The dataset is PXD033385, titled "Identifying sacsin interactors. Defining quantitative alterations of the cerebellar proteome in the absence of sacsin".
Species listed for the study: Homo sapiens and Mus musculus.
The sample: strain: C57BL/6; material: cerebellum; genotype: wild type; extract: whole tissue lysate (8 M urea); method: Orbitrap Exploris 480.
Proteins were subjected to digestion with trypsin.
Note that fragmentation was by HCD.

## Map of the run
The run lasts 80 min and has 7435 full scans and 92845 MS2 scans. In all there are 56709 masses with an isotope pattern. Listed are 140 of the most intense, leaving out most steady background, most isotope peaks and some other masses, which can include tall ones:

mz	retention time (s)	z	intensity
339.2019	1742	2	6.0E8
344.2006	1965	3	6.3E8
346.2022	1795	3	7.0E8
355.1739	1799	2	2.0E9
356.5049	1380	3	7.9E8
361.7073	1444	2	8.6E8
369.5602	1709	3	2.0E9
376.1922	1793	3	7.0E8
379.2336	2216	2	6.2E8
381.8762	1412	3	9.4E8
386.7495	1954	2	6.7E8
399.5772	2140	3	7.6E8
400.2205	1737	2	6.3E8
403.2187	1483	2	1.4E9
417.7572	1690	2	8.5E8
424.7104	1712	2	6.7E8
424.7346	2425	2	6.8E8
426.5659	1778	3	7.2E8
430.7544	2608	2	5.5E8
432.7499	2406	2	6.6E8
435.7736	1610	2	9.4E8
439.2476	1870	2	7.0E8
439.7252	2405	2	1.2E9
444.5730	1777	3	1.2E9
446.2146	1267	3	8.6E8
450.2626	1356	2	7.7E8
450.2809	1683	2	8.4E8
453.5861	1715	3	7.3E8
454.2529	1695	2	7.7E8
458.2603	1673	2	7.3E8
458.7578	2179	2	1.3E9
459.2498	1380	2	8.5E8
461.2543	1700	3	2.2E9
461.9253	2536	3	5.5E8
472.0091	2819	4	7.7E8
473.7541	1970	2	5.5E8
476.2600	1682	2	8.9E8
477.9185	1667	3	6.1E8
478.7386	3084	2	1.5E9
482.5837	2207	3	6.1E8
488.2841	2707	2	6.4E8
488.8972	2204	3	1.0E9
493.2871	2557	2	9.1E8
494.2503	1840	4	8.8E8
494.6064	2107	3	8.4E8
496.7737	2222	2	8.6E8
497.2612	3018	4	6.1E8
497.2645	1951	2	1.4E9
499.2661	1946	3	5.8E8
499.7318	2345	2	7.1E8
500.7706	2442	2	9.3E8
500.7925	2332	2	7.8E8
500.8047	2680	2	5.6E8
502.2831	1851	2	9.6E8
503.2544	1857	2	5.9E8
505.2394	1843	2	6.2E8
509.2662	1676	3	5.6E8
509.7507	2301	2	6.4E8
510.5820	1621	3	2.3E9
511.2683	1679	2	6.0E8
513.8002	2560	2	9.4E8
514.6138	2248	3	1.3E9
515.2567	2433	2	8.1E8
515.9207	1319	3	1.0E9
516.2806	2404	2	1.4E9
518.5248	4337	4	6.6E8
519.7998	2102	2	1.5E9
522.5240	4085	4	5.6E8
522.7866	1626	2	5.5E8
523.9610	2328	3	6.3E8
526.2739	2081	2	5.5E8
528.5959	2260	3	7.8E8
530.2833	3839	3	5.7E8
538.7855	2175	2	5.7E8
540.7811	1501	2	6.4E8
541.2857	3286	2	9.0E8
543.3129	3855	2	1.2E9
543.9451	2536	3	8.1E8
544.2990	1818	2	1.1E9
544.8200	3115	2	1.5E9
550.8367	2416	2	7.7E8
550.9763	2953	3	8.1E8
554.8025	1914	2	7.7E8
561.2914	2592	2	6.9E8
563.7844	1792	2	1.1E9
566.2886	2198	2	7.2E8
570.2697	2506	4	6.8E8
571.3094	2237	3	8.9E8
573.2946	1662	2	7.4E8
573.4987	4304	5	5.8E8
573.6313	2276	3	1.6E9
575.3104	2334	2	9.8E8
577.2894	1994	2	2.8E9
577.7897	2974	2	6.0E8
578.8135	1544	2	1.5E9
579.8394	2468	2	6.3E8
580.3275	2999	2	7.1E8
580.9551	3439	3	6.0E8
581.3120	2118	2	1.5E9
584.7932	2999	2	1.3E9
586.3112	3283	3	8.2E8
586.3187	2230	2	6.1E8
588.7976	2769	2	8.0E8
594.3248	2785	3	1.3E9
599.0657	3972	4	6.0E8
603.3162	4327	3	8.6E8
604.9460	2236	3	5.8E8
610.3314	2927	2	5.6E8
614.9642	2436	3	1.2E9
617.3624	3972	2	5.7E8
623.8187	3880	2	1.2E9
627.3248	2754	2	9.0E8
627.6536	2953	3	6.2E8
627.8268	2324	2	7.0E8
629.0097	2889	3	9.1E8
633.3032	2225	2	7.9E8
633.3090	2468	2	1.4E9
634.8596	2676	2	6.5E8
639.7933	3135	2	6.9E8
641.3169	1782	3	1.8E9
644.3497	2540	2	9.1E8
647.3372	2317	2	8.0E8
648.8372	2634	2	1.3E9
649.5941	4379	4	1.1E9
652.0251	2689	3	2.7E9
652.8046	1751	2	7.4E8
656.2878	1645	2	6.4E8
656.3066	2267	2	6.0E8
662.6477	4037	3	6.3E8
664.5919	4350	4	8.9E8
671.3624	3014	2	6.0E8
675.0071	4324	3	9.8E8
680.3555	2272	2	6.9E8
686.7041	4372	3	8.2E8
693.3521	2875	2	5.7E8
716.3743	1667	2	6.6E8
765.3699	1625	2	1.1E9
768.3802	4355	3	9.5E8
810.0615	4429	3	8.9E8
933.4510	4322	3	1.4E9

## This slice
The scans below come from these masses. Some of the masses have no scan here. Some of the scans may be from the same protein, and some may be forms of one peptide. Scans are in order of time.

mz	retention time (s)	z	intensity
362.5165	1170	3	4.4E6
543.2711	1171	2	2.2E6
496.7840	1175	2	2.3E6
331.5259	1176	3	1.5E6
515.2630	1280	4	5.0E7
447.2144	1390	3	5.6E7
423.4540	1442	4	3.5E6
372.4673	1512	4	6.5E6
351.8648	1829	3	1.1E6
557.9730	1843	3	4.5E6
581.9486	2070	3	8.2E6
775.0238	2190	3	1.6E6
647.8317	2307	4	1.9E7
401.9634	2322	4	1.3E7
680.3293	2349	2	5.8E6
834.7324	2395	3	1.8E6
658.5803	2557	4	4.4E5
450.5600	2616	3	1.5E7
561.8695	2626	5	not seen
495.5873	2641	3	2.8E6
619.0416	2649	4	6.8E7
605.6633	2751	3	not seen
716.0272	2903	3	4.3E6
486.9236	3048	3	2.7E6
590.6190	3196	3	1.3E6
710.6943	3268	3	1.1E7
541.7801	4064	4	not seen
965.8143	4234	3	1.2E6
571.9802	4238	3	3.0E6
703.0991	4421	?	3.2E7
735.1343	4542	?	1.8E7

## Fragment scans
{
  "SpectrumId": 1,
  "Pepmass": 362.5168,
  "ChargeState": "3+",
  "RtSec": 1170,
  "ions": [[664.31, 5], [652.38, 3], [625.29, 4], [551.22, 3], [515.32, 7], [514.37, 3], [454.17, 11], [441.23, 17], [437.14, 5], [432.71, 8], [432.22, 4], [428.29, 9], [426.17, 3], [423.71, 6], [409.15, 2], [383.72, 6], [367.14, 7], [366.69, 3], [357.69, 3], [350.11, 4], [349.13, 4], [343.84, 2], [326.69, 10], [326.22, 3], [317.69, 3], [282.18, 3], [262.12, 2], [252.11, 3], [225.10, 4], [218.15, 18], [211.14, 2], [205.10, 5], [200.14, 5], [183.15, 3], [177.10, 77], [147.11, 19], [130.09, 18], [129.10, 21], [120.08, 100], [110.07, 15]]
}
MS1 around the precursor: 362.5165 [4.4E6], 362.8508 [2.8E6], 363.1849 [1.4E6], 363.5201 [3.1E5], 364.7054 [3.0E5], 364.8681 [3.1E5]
Putative peptide: GFDNHSPIAK (prob. 99%)
Marked peaks:
110.07  imm. H
120.08  imm. F
129.10  y1-H2O
130.09  y1-NH3
147.11  y1
177.10  a2
183.15  int(PI-CO)
200.14  y2-H2O
205.10  b2
211.14  int(PI)
218.15  y2
225.10  int(HS)
252.11  int(NH)
282.18  int(PIA)
317.69  y6-H2O²⁺
326.69  y6²⁺
367.14  int(DNH)
383.72  y7²⁺
428.29  y4
432.22  y8-H2O²⁺
432.71  y8-NH3²⁺
441.23  y8²⁺
454.17  int(DNHS)
515.32  y5
652.38  y6

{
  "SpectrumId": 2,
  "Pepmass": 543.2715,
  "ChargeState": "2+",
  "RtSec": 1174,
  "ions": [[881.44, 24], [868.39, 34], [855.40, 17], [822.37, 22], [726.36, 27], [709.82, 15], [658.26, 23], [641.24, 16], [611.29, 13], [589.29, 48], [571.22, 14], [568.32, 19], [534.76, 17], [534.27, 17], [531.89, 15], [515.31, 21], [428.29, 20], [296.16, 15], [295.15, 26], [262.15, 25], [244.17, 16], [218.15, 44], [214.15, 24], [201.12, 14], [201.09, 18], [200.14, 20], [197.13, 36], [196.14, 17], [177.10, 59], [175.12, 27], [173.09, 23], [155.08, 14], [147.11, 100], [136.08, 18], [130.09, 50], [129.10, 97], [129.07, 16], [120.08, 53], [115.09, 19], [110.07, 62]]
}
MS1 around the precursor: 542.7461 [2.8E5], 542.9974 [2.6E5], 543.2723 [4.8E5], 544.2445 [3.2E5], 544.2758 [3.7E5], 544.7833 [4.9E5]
Same neutral mass as scan 1, at another charge and at about the same time. Recurring here: scan 1's y1, y2, y4 and y5.
Putative peptide: GFDNHSPIAK (prob. 99%)
Marked peaks:
110.07  imm. H
120.08  imm. F
129.10  y1-H2O
130.09  y1-NH3
147.11  y1
177.10  a2
200.14  y2-H2O
201.12  y2-NH3
218.15  y2
428.29  y4
515.31  y5
534.27  parent-H2O²⁺
534.76  parent-NH3²⁺
571.22  b5
641.24  b6-NH3
658.26  b6
868.39  b8
881.44  y8

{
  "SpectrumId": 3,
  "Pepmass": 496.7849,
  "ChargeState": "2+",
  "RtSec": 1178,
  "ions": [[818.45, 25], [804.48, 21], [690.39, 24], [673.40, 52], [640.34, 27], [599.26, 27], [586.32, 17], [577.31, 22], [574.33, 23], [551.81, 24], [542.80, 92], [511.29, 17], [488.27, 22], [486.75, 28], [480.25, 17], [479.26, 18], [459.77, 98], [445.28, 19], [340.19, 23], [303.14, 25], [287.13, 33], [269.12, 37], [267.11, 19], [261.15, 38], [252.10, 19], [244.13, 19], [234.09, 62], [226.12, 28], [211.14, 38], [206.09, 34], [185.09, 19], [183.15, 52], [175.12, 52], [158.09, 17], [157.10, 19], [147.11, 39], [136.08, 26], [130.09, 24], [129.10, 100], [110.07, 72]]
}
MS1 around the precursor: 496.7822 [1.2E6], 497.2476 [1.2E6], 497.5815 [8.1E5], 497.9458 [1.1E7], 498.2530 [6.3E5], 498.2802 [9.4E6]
Putative peptide: YRVASLQR (prob. 98%)
Marked peaks:
136.08  imm. Y
158.09  y1-NH3
175.12  y1
303.14  b2-NH3
488.27  parent-NH3²⁺
574.33  y5
577.31  b5
673.40  y6
690.39  b6
818.45  b7

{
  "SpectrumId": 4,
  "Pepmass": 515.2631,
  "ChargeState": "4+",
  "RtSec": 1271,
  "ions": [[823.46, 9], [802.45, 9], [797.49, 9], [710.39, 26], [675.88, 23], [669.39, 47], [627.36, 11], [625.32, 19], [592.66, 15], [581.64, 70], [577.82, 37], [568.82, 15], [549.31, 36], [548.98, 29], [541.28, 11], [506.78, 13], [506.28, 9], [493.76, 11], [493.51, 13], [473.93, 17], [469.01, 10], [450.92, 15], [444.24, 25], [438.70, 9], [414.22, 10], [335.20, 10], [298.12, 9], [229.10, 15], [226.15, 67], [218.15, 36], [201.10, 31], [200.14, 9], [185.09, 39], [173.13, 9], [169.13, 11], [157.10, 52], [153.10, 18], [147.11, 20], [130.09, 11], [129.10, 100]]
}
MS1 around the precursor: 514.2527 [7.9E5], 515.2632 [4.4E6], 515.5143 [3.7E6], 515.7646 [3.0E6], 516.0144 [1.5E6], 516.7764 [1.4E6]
Putative peptide: NTLQVLKNNLYTDSFC(cam)K (prob. 60%)
Marked peaks:
129.10  y1-H2O
130.09  y1-NH3
147.11  y1
669.39  b6
797.49  b7

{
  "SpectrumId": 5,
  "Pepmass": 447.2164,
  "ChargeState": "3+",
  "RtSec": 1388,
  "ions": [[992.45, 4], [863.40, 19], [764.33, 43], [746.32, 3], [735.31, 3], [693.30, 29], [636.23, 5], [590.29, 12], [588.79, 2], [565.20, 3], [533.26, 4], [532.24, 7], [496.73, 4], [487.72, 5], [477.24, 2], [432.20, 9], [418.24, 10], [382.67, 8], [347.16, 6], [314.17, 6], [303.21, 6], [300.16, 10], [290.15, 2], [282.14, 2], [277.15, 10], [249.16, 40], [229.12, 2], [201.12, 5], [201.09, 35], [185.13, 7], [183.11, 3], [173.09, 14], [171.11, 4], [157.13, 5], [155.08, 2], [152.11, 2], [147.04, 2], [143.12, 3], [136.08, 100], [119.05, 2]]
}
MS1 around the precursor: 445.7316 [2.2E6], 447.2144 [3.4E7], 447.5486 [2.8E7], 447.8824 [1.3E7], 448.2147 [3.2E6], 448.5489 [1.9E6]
Putative peptide: YLAEVACGDDRK (prob. 99%)
Marked peaks:
136.08  imm. Y
143.12  int(VA-CO)
152.11  y2²⁺
157.13  int(LA-CO)
171.11  int(VA)
173.09  int(AE-CO)
185.13  int(LA)
201.09  int(AE)
229.12  int(EV)
249.16  a2
277.15  b2
282.14  int(AEV-H2O)
300.16  int(AEV)
303.21  y2
314.17  int(LAE)
347.16  y6²⁺
382.67  y7²⁺
418.24  y3
432.20  y8²⁺
477.24  b4
487.72  y9-H2O²⁺
496.73  y9²⁺
532.24  y10²⁺
533.26  y4
588.79  y11²⁺
590.29  y5
693.30  y6
746.32  y7-H2O
764.33  y7
863.40  y8
992.45  y9

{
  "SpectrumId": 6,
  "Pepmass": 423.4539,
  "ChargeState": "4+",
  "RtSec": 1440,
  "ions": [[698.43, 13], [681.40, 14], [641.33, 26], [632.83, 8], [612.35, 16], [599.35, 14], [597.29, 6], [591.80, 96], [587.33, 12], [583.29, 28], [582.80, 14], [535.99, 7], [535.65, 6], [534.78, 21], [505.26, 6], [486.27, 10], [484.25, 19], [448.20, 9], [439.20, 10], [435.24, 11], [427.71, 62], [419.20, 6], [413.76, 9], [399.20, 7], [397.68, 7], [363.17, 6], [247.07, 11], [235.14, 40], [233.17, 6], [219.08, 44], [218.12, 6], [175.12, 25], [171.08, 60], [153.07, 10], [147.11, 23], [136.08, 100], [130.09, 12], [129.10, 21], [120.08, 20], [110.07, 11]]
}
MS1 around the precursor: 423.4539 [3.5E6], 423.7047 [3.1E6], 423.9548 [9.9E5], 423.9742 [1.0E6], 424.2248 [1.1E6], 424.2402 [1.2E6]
Putative peptide: DMYVNTIGHREAER (prob. 99%)
Marked peaks:
110.07  imm. H
136.08  imm. Y
175.12  y1
219.08  a2
247.07  b2
399.20  y6²⁺
427.71  y7²⁺
484.25  y8²⁺
534.78  y9²⁺
582.80  y10-H2O²⁺
583.29  y10-NH3²⁺
591.80  y10²⁺
632.83  y11-NH3²⁺
641.33  y11²⁺

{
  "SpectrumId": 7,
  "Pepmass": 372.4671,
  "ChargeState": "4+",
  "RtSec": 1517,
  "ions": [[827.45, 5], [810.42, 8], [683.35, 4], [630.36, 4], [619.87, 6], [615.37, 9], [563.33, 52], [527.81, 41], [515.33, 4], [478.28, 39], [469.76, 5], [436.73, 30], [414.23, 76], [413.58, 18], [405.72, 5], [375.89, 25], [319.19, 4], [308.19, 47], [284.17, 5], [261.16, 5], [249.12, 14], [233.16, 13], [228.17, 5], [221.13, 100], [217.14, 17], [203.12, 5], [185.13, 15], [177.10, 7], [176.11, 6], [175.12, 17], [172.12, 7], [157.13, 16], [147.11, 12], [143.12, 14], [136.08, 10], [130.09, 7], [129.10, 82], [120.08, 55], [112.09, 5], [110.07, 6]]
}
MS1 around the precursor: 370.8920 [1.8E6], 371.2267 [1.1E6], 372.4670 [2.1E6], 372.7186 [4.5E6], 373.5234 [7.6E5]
Putative peptide: TFLAVKPDGVQRR (prob. 99%)
Marked peaks:
112.09  imm. R-NH3
120.08  imm. F
157.13  int(LA-CO)
175.12  y1
185.13  int(LA)
221.13  a2
228.17  int(VK)
233.16  int(FL-CO)
249.12  b2
261.16  int(FL)
308.19  y5²⁺
319.19  y8³⁺
375.89  y10³⁺
405.72  y7-NH3²⁺
413.58  y11³⁺
414.23  y7²⁺
469.76  y8-NH3²⁺
478.28  y8²⁺
527.81  y9²⁺
563.33  y10²⁺
615.37  y5
619.87  y11²⁺
810.42  y7-NH3
827.45  y7

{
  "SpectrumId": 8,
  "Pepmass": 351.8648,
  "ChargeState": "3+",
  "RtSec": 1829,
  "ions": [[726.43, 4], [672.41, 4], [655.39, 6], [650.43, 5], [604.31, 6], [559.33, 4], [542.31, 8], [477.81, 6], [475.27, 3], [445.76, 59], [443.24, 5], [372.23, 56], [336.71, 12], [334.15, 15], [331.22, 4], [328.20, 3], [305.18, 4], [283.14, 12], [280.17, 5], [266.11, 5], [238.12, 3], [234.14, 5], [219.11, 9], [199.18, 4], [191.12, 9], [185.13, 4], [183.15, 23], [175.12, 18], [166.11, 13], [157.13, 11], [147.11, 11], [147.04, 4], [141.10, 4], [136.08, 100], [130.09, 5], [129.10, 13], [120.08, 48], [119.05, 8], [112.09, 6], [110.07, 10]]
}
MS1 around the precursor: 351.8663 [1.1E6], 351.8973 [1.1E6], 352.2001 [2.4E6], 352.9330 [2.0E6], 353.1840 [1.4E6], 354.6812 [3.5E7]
Putative peptide: YFALVERR (prob. 99%)
Marked peaks:
112.09  imm. R-NH3
120.08  imm. F
136.08  imm. Y
157.13  int(AL-CO)
166.11  y2²⁺
175.12  y1
185.13  int(AL)
191.12  int(FA-CO)
219.11  int(FA)
280.17  y4²⁺
283.14  a2
328.20  y5-NH3²⁺
331.22  y2
336.71  y5²⁺
372.23  y6²⁺
443.24  y3-NH3
445.76  y7²⁺
542.31  y4-NH3
559.33  y4
655.39  y5-NH3
672.41  y5
726.43  y6-NH3

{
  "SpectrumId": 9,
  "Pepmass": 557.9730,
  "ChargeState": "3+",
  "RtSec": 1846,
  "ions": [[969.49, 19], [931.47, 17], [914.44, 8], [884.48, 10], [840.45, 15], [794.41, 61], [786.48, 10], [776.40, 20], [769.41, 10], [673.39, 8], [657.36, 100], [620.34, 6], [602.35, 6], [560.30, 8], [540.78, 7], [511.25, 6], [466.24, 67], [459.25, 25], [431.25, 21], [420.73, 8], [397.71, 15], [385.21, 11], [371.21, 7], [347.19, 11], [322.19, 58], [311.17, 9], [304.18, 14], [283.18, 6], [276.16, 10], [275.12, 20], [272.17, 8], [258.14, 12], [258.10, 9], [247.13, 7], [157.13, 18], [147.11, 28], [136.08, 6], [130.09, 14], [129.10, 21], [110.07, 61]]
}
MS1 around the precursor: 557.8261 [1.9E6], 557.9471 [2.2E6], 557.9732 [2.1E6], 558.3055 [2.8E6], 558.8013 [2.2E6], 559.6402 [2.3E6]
Putative peptide: RVLVETEGPAGVAVM(ox)K (prob. 60%)
Marked peaks:
129.10  y1-H2O
130.09  y1-NH3
147.11  y1
620.34  y6
884.48  b8

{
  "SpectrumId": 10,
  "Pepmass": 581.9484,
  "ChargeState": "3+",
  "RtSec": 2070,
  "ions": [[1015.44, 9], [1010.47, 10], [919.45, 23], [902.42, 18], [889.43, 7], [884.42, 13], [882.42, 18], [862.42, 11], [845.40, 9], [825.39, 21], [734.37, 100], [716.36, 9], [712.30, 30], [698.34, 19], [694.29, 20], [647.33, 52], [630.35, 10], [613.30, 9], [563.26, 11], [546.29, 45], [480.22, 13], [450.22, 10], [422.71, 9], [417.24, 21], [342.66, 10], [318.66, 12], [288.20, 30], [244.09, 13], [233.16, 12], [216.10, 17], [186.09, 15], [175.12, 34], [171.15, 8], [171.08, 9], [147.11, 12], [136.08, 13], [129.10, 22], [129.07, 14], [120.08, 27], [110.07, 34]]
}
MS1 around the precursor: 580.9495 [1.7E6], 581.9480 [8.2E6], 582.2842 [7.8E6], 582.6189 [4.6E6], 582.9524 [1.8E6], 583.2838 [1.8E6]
Putative peptide: NEVHTMLGQSTEEIR (prob. 99%)
Marked peaks:
110.07  imm. H
175.12  y1
186.09  int(GQ)
216.10  a2
244.09  b2
288.20  y2
417.24  y3
422.71  y7-H2O²⁺
480.22  b4
546.29  y4
563.26  b5-H2O
647.33  y5
694.29  b6-H2O
712.30  b6
716.36  y6-H2O
734.37  y6
825.39  b7
845.40  y7-NH3
862.42  y7
882.42  b8
902.42  y8-NH3
919.45  y8
1010.47  b9

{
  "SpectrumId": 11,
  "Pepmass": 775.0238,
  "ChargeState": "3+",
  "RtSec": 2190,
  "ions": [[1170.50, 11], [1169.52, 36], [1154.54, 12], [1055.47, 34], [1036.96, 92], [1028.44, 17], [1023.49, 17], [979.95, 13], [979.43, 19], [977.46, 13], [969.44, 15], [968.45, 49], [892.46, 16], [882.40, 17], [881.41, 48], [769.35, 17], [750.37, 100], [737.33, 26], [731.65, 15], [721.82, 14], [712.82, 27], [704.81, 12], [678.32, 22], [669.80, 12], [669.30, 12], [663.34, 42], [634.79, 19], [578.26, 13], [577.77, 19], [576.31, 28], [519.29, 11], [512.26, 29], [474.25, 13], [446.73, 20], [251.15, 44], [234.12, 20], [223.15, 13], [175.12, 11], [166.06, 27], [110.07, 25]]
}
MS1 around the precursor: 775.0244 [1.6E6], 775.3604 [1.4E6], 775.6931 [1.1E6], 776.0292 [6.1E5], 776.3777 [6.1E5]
Putative peptide: IHDLREQMMNSSMSSGSGSLR (prob. 99%)
Marked peaks:
110.07  imm. H
175.12  y1
223.15  a2
251.15  b2
446.73  b7²⁺
512.26  b8²⁺
519.29  y5
576.31  y6
577.77  b9²⁺
634.79  b10²⁺
663.34  y7
669.30  b11-H2O²⁺
669.80  b11-NH3²⁺
678.32  b11²⁺
712.82  b12-H2O²⁺
721.82  b12²⁺
737.33  y20³⁺
750.37  y8
769.35  parent-NH3³⁺
881.41  y9
892.46  b7
968.45  y10
1023.49  b8
1028.44  y19-NH3²⁺
1036.96  y19²⁺
1055.47  y11
1154.54  b9
1169.52  y12

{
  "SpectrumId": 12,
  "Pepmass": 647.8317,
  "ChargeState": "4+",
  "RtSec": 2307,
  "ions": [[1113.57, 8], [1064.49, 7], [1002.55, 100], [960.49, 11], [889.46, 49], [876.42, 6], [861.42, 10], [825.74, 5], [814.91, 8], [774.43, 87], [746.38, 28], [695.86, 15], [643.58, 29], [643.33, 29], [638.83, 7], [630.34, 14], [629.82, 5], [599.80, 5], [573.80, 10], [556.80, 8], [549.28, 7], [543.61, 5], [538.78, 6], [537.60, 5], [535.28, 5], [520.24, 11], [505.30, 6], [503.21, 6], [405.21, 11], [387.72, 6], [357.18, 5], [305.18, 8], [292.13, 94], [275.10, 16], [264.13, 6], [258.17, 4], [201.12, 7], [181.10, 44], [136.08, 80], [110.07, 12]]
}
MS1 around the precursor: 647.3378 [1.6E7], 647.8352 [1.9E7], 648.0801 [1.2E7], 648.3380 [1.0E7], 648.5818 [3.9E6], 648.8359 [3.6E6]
Putative peptide: LGQYRNEVHTMLGQSTEEIRAR (prob. 90%)
Marked peaks:
110.07  imm. H
136.08  imm. Y
258.17  y4²⁺
543.61  y14³⁺
549.28  b9²⁺
573.80  y10²⁺
599.80  b10²⁺
630.34  y11²⁺
643.33  parent-H2O⁴⁺
643.58  parent-NH3⁴⁺
695.86  y12²⁺
746.38  y13²⁺
814.91  y14²⁺
825.74  y21³⁺
861.42  b7
960.49  b8
Likely co-fragmented peptide: YQLDPTASISAK/2 at m/z 647.34, with b2 292.13, y3 305.18, b3 405.21, y5 505.30, b4 520.24, y8 774.43, y9 889.46, y10 1002.55

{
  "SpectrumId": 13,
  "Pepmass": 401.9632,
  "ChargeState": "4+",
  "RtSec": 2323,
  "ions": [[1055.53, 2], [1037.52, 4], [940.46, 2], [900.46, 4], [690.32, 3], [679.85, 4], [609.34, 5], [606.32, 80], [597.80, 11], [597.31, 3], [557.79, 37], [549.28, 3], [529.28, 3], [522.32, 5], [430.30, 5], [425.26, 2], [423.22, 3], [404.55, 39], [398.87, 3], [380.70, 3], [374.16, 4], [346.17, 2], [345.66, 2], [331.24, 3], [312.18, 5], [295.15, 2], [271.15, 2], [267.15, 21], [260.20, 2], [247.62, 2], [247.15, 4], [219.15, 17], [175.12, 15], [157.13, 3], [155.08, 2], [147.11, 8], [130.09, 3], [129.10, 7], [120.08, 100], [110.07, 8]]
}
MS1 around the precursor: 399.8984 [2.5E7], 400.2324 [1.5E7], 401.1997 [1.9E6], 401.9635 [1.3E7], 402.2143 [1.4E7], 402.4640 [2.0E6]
Putative peptide: VFFPGYRESPLHR (prob. 99%)
Marked peaks:
110.07  imm. H
120.08  imm. F
155.08  int(PG)
175.12  y1
219.15  a2
247.15  b2
267.15  int(FF-CO)
295.15  int(FF)
312.18  y2
404.55  y10³⁺
425.26  y3
522.32  y4
529.28  y8²⁺
549.28  y9-NH3²⁺
557.79  y9²⁺
597.31  y10-H2O²⁺
597.80  y10-NH3²⁺
606.32  y10²⁺
609.34  y5
679.85  y11²⁺
690.32  int(PGYRES)

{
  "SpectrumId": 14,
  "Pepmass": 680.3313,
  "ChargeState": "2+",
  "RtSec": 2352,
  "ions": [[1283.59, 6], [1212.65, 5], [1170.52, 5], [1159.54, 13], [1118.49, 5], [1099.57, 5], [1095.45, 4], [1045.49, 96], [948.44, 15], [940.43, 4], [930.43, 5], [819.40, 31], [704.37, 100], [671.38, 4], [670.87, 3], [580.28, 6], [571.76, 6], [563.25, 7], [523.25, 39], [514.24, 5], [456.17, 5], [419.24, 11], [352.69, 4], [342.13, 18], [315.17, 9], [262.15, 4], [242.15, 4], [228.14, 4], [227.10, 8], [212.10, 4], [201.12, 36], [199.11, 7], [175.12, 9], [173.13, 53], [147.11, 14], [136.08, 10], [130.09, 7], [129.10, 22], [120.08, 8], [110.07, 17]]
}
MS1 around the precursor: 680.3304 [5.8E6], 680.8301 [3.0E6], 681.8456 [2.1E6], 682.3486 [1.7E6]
Putative peptide: SLNPEDPSTPFR (prob. 99%)
Marked peaks:
120.08  imm. F
173.13  a2
175.12  y1
199.11  int(TP)
201.12  b2
212.10  int(NP)
227.10  int(PE)
228.14  int(LN)
315.17  b3
342.13  int(PED)
352.69  y6²⁺
419.24  y3
456.17  int(NPED)
514.24  y9-H2O²⁺
523.25  y9²⁺
571.76  y10-NH3²⁺
580.28  y10²⁺
704.37  y6
819.40  y7
930.43  y8-H2O
948.44  y8
1045.49  y9
1159.54  y10

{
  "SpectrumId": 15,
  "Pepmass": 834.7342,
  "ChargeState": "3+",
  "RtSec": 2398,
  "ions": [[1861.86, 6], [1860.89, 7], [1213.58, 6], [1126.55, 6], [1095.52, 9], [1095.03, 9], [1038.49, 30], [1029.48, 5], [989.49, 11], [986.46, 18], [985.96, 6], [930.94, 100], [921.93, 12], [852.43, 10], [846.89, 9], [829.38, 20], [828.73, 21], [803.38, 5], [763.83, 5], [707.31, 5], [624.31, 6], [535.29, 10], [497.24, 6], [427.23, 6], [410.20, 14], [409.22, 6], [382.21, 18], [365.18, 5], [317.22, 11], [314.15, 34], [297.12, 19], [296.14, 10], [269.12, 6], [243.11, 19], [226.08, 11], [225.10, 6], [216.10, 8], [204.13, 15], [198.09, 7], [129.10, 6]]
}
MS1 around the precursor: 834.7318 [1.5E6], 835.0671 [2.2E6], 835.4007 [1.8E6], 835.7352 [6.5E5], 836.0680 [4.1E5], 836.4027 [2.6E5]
Putative peptide: QNAISQPASGSTFSHHSMVSMLGK (prob. 99%)
Marked peaks:
129.10  y1-H2O
198.09  int(SQ-H2O)
204.13  y2
216.10  int(SQ)
225.10  b2-H2O
226.08  b2-NH3
243.11  b2
296.14  b3-H2O
297.12  b3-NH3
314.15  b3
317.22  y3
409.22  b4-H2O
410.20  b4-NH3
427.23  b4
497.24  b5-NH3
535.29  y5
624.31  b6-H2O
803.38  y15²⁺
828.73  parent-H2O³⁺
846.89  y16²⁺
852.43  y8
921.93  y18-H2O²⁺
930.94  y18²⁺
985.96  y19-H2O²⁺
986.46  y19-NH3²⁺
989.49  y9
1029.48  y20-H2O²⁺
1038.49  y20²⁺
1095.03  y21²⁺
1126.55  y10
1213.58  y11
1860.89  y18

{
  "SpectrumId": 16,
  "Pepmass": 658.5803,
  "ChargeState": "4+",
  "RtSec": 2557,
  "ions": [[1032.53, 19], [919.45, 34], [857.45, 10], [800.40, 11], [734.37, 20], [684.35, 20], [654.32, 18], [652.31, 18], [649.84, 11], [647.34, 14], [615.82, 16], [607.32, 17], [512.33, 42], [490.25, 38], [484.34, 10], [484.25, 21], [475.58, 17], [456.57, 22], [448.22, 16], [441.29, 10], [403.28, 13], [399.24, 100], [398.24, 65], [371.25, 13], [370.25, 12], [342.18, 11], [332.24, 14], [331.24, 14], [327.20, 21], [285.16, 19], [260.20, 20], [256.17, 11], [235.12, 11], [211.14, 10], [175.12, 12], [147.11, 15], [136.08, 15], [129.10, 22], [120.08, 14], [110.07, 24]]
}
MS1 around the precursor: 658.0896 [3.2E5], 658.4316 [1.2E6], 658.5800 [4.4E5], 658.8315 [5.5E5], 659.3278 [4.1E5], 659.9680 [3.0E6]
Compared with scan 10, this peptide measures about 887.47 Da heavier. Recurring here: scan 10's y1, y5, y6 and y8.
Putative peptide: NRLGQYRNEVHTMLGQSTEEIR (prob. 90%)
Marked peaks:
110.07  imm. H
136.08  imm. Y
175.12  y1
285.16  b5²⁺
399.24  y3-H2O
456.57  b11³⁺
490.25  b12³⁺
615.82  b10²⁺
647.34  y5
654.32  parent-NH3⁴⁺
684.35  b11²⁺
734.37  y6
800.40  b13²⁺
919.45  y8
1032.53  y9

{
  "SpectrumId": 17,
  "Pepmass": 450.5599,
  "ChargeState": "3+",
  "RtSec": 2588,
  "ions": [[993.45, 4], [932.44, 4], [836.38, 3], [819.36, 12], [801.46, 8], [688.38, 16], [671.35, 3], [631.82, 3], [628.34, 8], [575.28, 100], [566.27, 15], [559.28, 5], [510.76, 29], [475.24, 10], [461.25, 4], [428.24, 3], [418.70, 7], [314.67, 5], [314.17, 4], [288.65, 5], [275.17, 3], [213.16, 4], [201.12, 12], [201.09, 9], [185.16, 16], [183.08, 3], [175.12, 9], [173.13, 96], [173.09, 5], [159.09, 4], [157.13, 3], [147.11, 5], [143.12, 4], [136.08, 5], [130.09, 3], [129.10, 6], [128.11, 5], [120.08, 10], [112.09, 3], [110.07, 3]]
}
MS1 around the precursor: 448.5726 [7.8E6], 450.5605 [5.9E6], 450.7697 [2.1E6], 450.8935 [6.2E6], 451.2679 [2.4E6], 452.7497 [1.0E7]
Putative peptide: SIEALMEMNRR (prob. 99%)
Marked peaks:
112.09  imm. R-NH3
173.09  int(EA-CO)
173.13  a2
175.12  y1
183.08  int(EA-H2O)
201.09  int(EA)
201.12  b2
288.65  y4²⁺
314.17  int(IEA)
418.70  y6²⁺
428.24  y3-NH3
475.24  y7²⁺
510.76  y8²⁺
559.28  y4-NH3
566.27  y9-H2O²⁺
575.28  y9²⁺
631.82  y10²⁺
819.36  y6-NH3
836.38  y6
932.44  y7-NH3

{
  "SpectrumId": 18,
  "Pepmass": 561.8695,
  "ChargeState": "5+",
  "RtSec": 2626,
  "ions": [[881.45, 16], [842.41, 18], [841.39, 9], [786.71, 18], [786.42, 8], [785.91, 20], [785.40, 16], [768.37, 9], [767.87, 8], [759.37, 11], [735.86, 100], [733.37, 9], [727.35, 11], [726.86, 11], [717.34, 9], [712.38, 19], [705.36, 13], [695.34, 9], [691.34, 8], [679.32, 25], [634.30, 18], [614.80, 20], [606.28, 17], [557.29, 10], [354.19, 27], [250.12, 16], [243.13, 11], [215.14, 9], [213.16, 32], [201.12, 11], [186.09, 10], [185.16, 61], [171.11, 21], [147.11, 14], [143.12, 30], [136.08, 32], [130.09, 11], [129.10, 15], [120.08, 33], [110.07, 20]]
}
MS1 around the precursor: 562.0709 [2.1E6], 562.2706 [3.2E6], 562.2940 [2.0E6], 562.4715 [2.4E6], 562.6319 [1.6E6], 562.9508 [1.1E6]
Putative peptide: VANYC(cam)STHLLEHITTNEDFRAADK (prob. 90%)
Marked peaks:
110.07  imm. H
120.08  imm. F
129.10  y1-H2O
130.09  y1-NH3
136.08  imm. Y
143.12  a2
147.11  y1
171.11  b2
354.19  y6²⁺
634.30  y11²⁺
733.37  y19³⁺
759.37  y13²⁺
786.71  y20³⁺

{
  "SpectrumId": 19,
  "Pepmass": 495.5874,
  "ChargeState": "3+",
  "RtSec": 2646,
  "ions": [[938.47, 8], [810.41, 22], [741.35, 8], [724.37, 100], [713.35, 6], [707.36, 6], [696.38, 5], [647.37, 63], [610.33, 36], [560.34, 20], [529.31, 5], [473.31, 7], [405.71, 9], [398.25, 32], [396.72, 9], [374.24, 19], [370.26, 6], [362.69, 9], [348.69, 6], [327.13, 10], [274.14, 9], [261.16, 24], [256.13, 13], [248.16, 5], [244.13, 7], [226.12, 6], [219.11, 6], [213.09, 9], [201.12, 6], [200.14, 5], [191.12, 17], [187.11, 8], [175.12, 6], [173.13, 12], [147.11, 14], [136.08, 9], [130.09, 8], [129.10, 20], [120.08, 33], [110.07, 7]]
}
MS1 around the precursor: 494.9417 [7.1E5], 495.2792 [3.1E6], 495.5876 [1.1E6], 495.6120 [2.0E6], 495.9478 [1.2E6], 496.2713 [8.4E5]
Putative peptide: AFSIQGAPS(-h2o)DSGPLR (prob. 40%); alternatively AFSIQGAPSD(-h2o)SGPLR (prob. 30%)
The fragments leave the site open.
Marked peaks for the first candidate:
120.08  imm. F
175.12  y1
191.12  a2
219.11  b2
405.71  y8²⁺
529.31  y5
707.36  y14²⁺
713.35  y7
810.41  y8
938.47  y10

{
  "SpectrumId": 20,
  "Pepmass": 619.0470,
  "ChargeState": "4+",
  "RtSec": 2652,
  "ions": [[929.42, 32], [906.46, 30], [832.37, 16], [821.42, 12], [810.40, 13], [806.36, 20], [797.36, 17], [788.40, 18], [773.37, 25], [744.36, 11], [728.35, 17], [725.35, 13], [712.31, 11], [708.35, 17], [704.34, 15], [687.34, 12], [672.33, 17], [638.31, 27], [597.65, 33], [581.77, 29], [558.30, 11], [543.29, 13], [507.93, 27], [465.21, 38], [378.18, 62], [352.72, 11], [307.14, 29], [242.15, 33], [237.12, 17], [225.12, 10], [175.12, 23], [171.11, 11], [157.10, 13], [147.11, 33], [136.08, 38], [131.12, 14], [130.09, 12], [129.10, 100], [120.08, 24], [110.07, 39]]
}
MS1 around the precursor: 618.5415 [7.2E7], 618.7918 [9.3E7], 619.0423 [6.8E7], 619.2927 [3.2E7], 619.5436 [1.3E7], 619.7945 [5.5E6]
Putative peptide: ADHSQTQGSLHLPTAPC(cam)NFTYK (prob. 90%)
Marked peaks:
110.07  imm. H
120.08  imm. F
129.10  y1-H2O
130.09  y1-NH3
136.08  imm. Y
147.11  y1
465.21  y7²⁺
558.30  y4
581.77  b11²⁺
638.31  b12²⁺
672.33  y5
728.35  b14-H2O²⁺
832.37  y6
929.42  y7

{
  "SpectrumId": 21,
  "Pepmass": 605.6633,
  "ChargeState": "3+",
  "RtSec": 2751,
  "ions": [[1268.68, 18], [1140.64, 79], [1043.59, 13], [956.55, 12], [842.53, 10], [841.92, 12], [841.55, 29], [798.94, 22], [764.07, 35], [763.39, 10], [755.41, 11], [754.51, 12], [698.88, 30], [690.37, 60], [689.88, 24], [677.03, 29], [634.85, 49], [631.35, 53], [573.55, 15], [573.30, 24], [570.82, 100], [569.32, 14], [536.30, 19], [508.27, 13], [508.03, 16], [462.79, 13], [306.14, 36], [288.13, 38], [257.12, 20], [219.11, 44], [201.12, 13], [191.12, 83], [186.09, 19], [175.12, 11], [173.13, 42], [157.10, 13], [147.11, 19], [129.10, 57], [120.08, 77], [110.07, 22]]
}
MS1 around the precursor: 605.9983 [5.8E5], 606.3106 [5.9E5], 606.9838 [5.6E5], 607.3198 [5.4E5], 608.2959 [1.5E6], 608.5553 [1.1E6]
Putative peptide: AFSIQGAPSDSGPLRIAK (prob. 90%)
Marked peaks:
120.08  imm. F
129.10  y1-H2O
147.11  y1
186.09  int(QG)
191.12  a2
201.12  y2-NH3
219.11  b2
257.12  int(QGA)
288.13  b3-H2O
306.14  b3
570.82  y11²⁺
634.85  y13²⁺
689.88  y14-H2O²⁺
690.37  y14-NH3²⁺
698.88  y14²⁺
798.94  y16²⁺
956.55  y9
1043.59  y10
1140.64  y11
1268.68  y13

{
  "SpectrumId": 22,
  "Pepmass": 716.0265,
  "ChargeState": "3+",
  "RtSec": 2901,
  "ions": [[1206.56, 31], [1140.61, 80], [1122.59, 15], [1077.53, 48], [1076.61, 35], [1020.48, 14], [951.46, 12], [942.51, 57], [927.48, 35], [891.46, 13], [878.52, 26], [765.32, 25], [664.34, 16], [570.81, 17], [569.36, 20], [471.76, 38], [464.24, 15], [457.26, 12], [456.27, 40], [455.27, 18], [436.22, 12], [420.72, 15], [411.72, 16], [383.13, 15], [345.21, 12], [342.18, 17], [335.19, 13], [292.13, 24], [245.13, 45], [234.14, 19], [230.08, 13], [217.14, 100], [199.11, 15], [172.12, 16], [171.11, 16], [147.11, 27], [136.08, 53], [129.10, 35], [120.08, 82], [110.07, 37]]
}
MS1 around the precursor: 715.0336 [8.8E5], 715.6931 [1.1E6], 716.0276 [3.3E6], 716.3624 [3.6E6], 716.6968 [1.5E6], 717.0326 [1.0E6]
Putative peptide: MLYQNDLQPTPM(ox)LHLTSK (prob. 90%)
Marked peaks:
110.07  imm. H
129.10  y1-H2O
136.08  imm. Y
147.11  y1
171.11  int(PT-CO)
199.11  int(PT)
217.14  a2
230.08  int(ND)
234.14  y2
245.13  b2
292.13  int(YQ)
335.19  y3
471.76  y8²⁺
570.81  y10²⁺
765.32  b6
942.51  y8
1076.61  y10-CH4SO
1122.59  y10-H2O
1140.61  y10

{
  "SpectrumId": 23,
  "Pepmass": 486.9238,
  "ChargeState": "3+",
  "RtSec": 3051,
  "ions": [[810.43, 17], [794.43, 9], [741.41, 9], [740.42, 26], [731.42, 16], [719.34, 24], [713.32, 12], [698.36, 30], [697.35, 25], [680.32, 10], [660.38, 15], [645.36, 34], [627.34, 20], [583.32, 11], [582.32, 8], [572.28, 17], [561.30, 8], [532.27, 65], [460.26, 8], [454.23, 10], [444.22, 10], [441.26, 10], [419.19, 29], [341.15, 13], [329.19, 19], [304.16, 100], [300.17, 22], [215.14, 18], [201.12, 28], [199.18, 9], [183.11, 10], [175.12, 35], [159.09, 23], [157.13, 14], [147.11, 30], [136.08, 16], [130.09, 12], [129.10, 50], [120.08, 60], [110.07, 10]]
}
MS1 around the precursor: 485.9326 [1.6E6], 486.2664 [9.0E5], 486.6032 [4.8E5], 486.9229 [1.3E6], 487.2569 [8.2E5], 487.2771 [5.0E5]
Putative peptide: GRNLWLFQDGPR (prob. 99%)
Marked peaks:
120.08  imm. F
159.09  imm. W
175.12  y1
300.17  a3
329.19  y3
441.26  b4
444.22  y4
572.28  y5
627.34  b5
719.34  y6
740.42  b6

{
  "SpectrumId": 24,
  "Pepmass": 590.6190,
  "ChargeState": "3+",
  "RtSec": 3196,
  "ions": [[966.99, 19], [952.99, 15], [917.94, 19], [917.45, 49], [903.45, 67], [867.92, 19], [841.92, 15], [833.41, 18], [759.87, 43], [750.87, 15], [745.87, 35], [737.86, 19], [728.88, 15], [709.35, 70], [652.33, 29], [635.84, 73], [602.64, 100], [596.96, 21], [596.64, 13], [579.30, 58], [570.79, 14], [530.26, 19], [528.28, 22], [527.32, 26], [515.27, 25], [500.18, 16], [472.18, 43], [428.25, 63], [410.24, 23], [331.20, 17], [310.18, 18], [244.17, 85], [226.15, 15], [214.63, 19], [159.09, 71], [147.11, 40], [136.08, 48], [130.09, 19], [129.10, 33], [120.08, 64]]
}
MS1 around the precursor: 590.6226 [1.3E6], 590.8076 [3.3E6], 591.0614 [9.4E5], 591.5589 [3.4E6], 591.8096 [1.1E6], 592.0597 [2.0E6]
Putative peptide: (pyro)-ESDWLQYRDLATYK (prob. 40%)
Marked peaks:
129.10  y1-H2O
130.09  y1-NH3
136.08  imm. Y
147.11  y1
159.09  imm. W
310.18  y2
472.18  a4
500.18  b4
515.27  y8²⁺
570.79  y9-NH3²⁺
579.30  y9²⁺
635.84  y10²⁺
728.88  y11²⁺

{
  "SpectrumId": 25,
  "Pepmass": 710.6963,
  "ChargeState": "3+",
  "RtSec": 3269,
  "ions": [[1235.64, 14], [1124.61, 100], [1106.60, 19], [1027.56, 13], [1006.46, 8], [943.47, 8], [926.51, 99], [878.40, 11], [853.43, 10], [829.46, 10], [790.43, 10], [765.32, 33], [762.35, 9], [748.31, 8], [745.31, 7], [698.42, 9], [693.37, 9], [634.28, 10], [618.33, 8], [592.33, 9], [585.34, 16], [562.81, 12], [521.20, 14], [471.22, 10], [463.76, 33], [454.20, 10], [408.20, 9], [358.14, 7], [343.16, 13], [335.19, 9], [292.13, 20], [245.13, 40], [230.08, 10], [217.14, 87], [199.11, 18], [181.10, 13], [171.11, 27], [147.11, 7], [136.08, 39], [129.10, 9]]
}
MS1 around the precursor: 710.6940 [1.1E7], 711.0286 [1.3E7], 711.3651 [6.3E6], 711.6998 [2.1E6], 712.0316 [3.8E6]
Compared with scan 22, the neutral mass is about 15.99 Da lighter. Recurring here: that scan's b2, b6, y1 and y3. Moved by the same mass, divided by the ion's charge: that scan's y8 to 926.51, y8²⁺ to 463.76, y10 to 1124.61, y10²⁺ to 562.81.
Putative peptide: MLYQNDLQPTPMLHLTSK (prob. 99%)
Marked peaks:
129.10  y1-H2O
136.08  imm. Y
147.11  y1
171.11  int(PT-CO)
181.10  int(PT-H2O)
199.11  int(PT)
217.14  a2
230.08  int(ND)
245.13  b2
292.13  int(YQ)
335.19  y3
343.16  int(NDL)
358.14  int(QND)
408.20  b3
463.76  y8²⁺
471.22  int(QNDL)
521.20  int(YQND)
562.81  y10²⁺
585.34  y5
592.33  int(PMLHL)
698.42  y6
765.32  b6
829.46  y7
853.43  y15-NH3²⁺
878.40  b7
926.51  y8
943.47  y16²⁺
1006.46  b8
1027.56  y9
1106.60  y10-H2O
1124.61  y10
1235.64  y11-NH3

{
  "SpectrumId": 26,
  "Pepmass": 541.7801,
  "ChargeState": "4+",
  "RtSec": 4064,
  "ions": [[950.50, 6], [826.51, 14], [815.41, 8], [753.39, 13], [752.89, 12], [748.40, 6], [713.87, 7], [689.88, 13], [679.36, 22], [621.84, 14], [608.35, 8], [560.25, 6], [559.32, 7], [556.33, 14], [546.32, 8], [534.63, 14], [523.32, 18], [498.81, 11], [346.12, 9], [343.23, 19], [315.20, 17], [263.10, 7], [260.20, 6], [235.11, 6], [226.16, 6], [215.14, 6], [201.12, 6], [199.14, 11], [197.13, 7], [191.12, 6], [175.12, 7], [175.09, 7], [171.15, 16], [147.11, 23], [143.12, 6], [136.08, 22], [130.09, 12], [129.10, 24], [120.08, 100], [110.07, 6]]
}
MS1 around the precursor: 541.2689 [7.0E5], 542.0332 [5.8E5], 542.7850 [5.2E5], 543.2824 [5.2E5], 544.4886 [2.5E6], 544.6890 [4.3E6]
Putative peptide: LTSEEVFDMDGIPRVDVLK selected as M+1 (prob. 99%)
Marked peaks:
120.08  imm. F
129.10  y1-H2O
130.09  y1-NH3
147.11  y1
197.13  b2-H2O
215.14  b2
235.11  int(FD-CO)
260.20  y2
263.10  int(FD)
346.12  int(SEE)
498.81  y9²⁺
556.33  y10²⁺
560.25  b5
621.84  y11²⁺
679.36  y12²⁺
752.89  y13²⁺
753.39  y13²⁺ isotope
826.51  y7

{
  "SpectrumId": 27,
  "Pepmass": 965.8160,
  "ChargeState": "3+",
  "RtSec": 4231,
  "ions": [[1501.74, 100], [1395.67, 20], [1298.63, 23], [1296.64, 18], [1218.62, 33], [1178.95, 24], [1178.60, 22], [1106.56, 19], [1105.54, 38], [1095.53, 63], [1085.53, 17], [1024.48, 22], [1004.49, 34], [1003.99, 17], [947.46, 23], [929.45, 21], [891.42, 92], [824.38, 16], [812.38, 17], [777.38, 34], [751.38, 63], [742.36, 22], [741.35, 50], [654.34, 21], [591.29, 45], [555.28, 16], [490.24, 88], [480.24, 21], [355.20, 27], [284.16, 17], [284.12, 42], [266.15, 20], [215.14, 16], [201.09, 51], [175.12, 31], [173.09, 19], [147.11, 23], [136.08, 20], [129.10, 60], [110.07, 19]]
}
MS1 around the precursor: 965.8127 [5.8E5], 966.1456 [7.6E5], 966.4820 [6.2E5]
Putative peptide: EAVPSVAPSGLSGGGGAPGELTINWTPMSR (prob. 90%)
Marked peaks:
173.09  a2
175.12  y1
201.09  b2
215.14  int(LT)
266.15  int(VPS-H2O)
284.12  int(PGE)
284.16  int(VPS)
490.24  y4
591.29  y5
654.34  b7
742.36  y13-H2O²⁺
751.38  y13²⁺
777.38  y6
891.42  y7
1004.49  y8
1105.54  y9
1218.62  y10
1298.63  y27²⁺
1501.74  y13

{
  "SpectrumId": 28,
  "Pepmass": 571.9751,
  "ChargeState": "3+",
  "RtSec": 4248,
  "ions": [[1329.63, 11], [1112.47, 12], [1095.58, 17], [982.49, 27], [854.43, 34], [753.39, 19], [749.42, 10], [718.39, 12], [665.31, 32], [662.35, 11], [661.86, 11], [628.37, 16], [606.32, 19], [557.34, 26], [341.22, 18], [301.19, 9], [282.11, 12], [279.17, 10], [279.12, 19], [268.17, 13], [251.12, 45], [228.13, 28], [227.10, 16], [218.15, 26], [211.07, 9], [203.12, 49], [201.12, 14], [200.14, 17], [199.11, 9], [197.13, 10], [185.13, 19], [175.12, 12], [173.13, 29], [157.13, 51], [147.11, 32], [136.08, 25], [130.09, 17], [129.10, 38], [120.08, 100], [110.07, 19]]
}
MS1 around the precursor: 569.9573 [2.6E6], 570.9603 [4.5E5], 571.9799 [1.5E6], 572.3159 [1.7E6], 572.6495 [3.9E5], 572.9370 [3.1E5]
Putative peptide: FMINLLQTFSSERK (prob. 90%)
Marked peaks:
120.08  imm. F
129.10  y1-H2O
130.09  y1-NH3
147.11  y1
251.12  a2
279.12  b2
341.22  int(INL)
606.32  y5
661.86  y11²⁺
718.39  y12²⁺
753.39  y6
854.43  y7
982.49  y8
1095.58  y9

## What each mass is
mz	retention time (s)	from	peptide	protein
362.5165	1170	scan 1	GFDNHSPIAK	Cntn2
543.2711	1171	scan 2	GFDNHSPIAK	Cntn2
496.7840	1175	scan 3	YRVASLQR	Btbd17
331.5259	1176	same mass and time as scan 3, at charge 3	YRVASLQR	Btbd17
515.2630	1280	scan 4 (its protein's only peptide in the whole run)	NTLQVLKNNLYTDSFC(cam)K (uncertain)	Bbs12, if the peptide is right (rests on one peptide)
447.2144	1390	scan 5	YLAEVACGDDRK	Ywhaq
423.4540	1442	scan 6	DMYVNTIGHREAER	Eci1
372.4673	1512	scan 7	TFLAVKPDGVQRR	Nme3
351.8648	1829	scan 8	YFALVERR	Vps51
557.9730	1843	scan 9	RVLVETEGPAGVAVM(ox)K (uncertain)	Eci1, if the peptide is right
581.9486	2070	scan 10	NEVHTMLGQSTEEIR	Apoe
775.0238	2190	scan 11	IHDLREQMMNSSMSSGSGSLR	Dlg3
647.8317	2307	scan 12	LGQYRNEVHTMLGQSTEEIRAR	Apoe
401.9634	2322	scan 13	VFFPGYRESPLHR	Plxnb1
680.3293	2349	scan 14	SLNPEDPSTPFR	Plxnb1
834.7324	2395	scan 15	QNAISQPASGSTFSHHSMVSMLGK	Ubap2l
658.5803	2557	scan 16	NRLGQYRNEVHTMLGQSTEEIR	Apoe
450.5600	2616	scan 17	SIEALMEMNRR	Dlg3
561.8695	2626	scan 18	VANYC(cam)STHLLEHITTNEDFRAADK	Ppm1b
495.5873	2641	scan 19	AFSIQGAPS(-h2o)DSGPLR (only a guess)	Amph, if the peptide is right
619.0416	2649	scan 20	ADHSQTQGSLHLPTAPC(cam)NFTYK	Mtmr7
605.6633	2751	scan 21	AFSIQGAPSDSGPLRIAK	Amph
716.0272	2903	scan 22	MLYQNDLQPTPM(ox)LHLTSK	Cntn2
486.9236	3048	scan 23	GRNLWLFQDGPR	Plxnb1
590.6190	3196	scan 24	(pyro)-ESDWLQYRDLATYK (only a guess)	Amph, if the peptide is right
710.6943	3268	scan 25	MLYQNDLQPTPMLHLTSK	Cntn2
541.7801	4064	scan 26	LTSEEVFDMDGIPRVDVLK selected as M+1	Ppp3cb
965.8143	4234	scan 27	EAVPSVAPSGLSGGGGAPGELTINWTPMSR	Cntn2
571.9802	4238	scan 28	FMINLLQTFSSERK	Vac14
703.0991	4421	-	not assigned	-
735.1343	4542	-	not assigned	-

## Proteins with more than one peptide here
- Scans 1, 2, 22, 25 and 27: 3 peptides of Contactin-2 (Cntn2, Q61330). These scans cover residues 633-642, 709-738 and 951-968 of its 1040 residues.
- Scans 10, 12 and 16: 3 peptides of Apolipoprotein E (Apoe, P08226). These scans cover residues 123-146 of its 311 residues.
- Scans 11 and 17: 2 peptides of Disks large homolog 3 (Dlg3, P70175). These scans cover residues 495-515 and 779-789 of its 849 residues.
- Scans 13, 14 and 23: 3 peptides of Plexin-B1 (Plxnb1, Q8CJH3). These scans cover residues 935-946, 1366-1377 and 1559-1571 of its 2119 residues.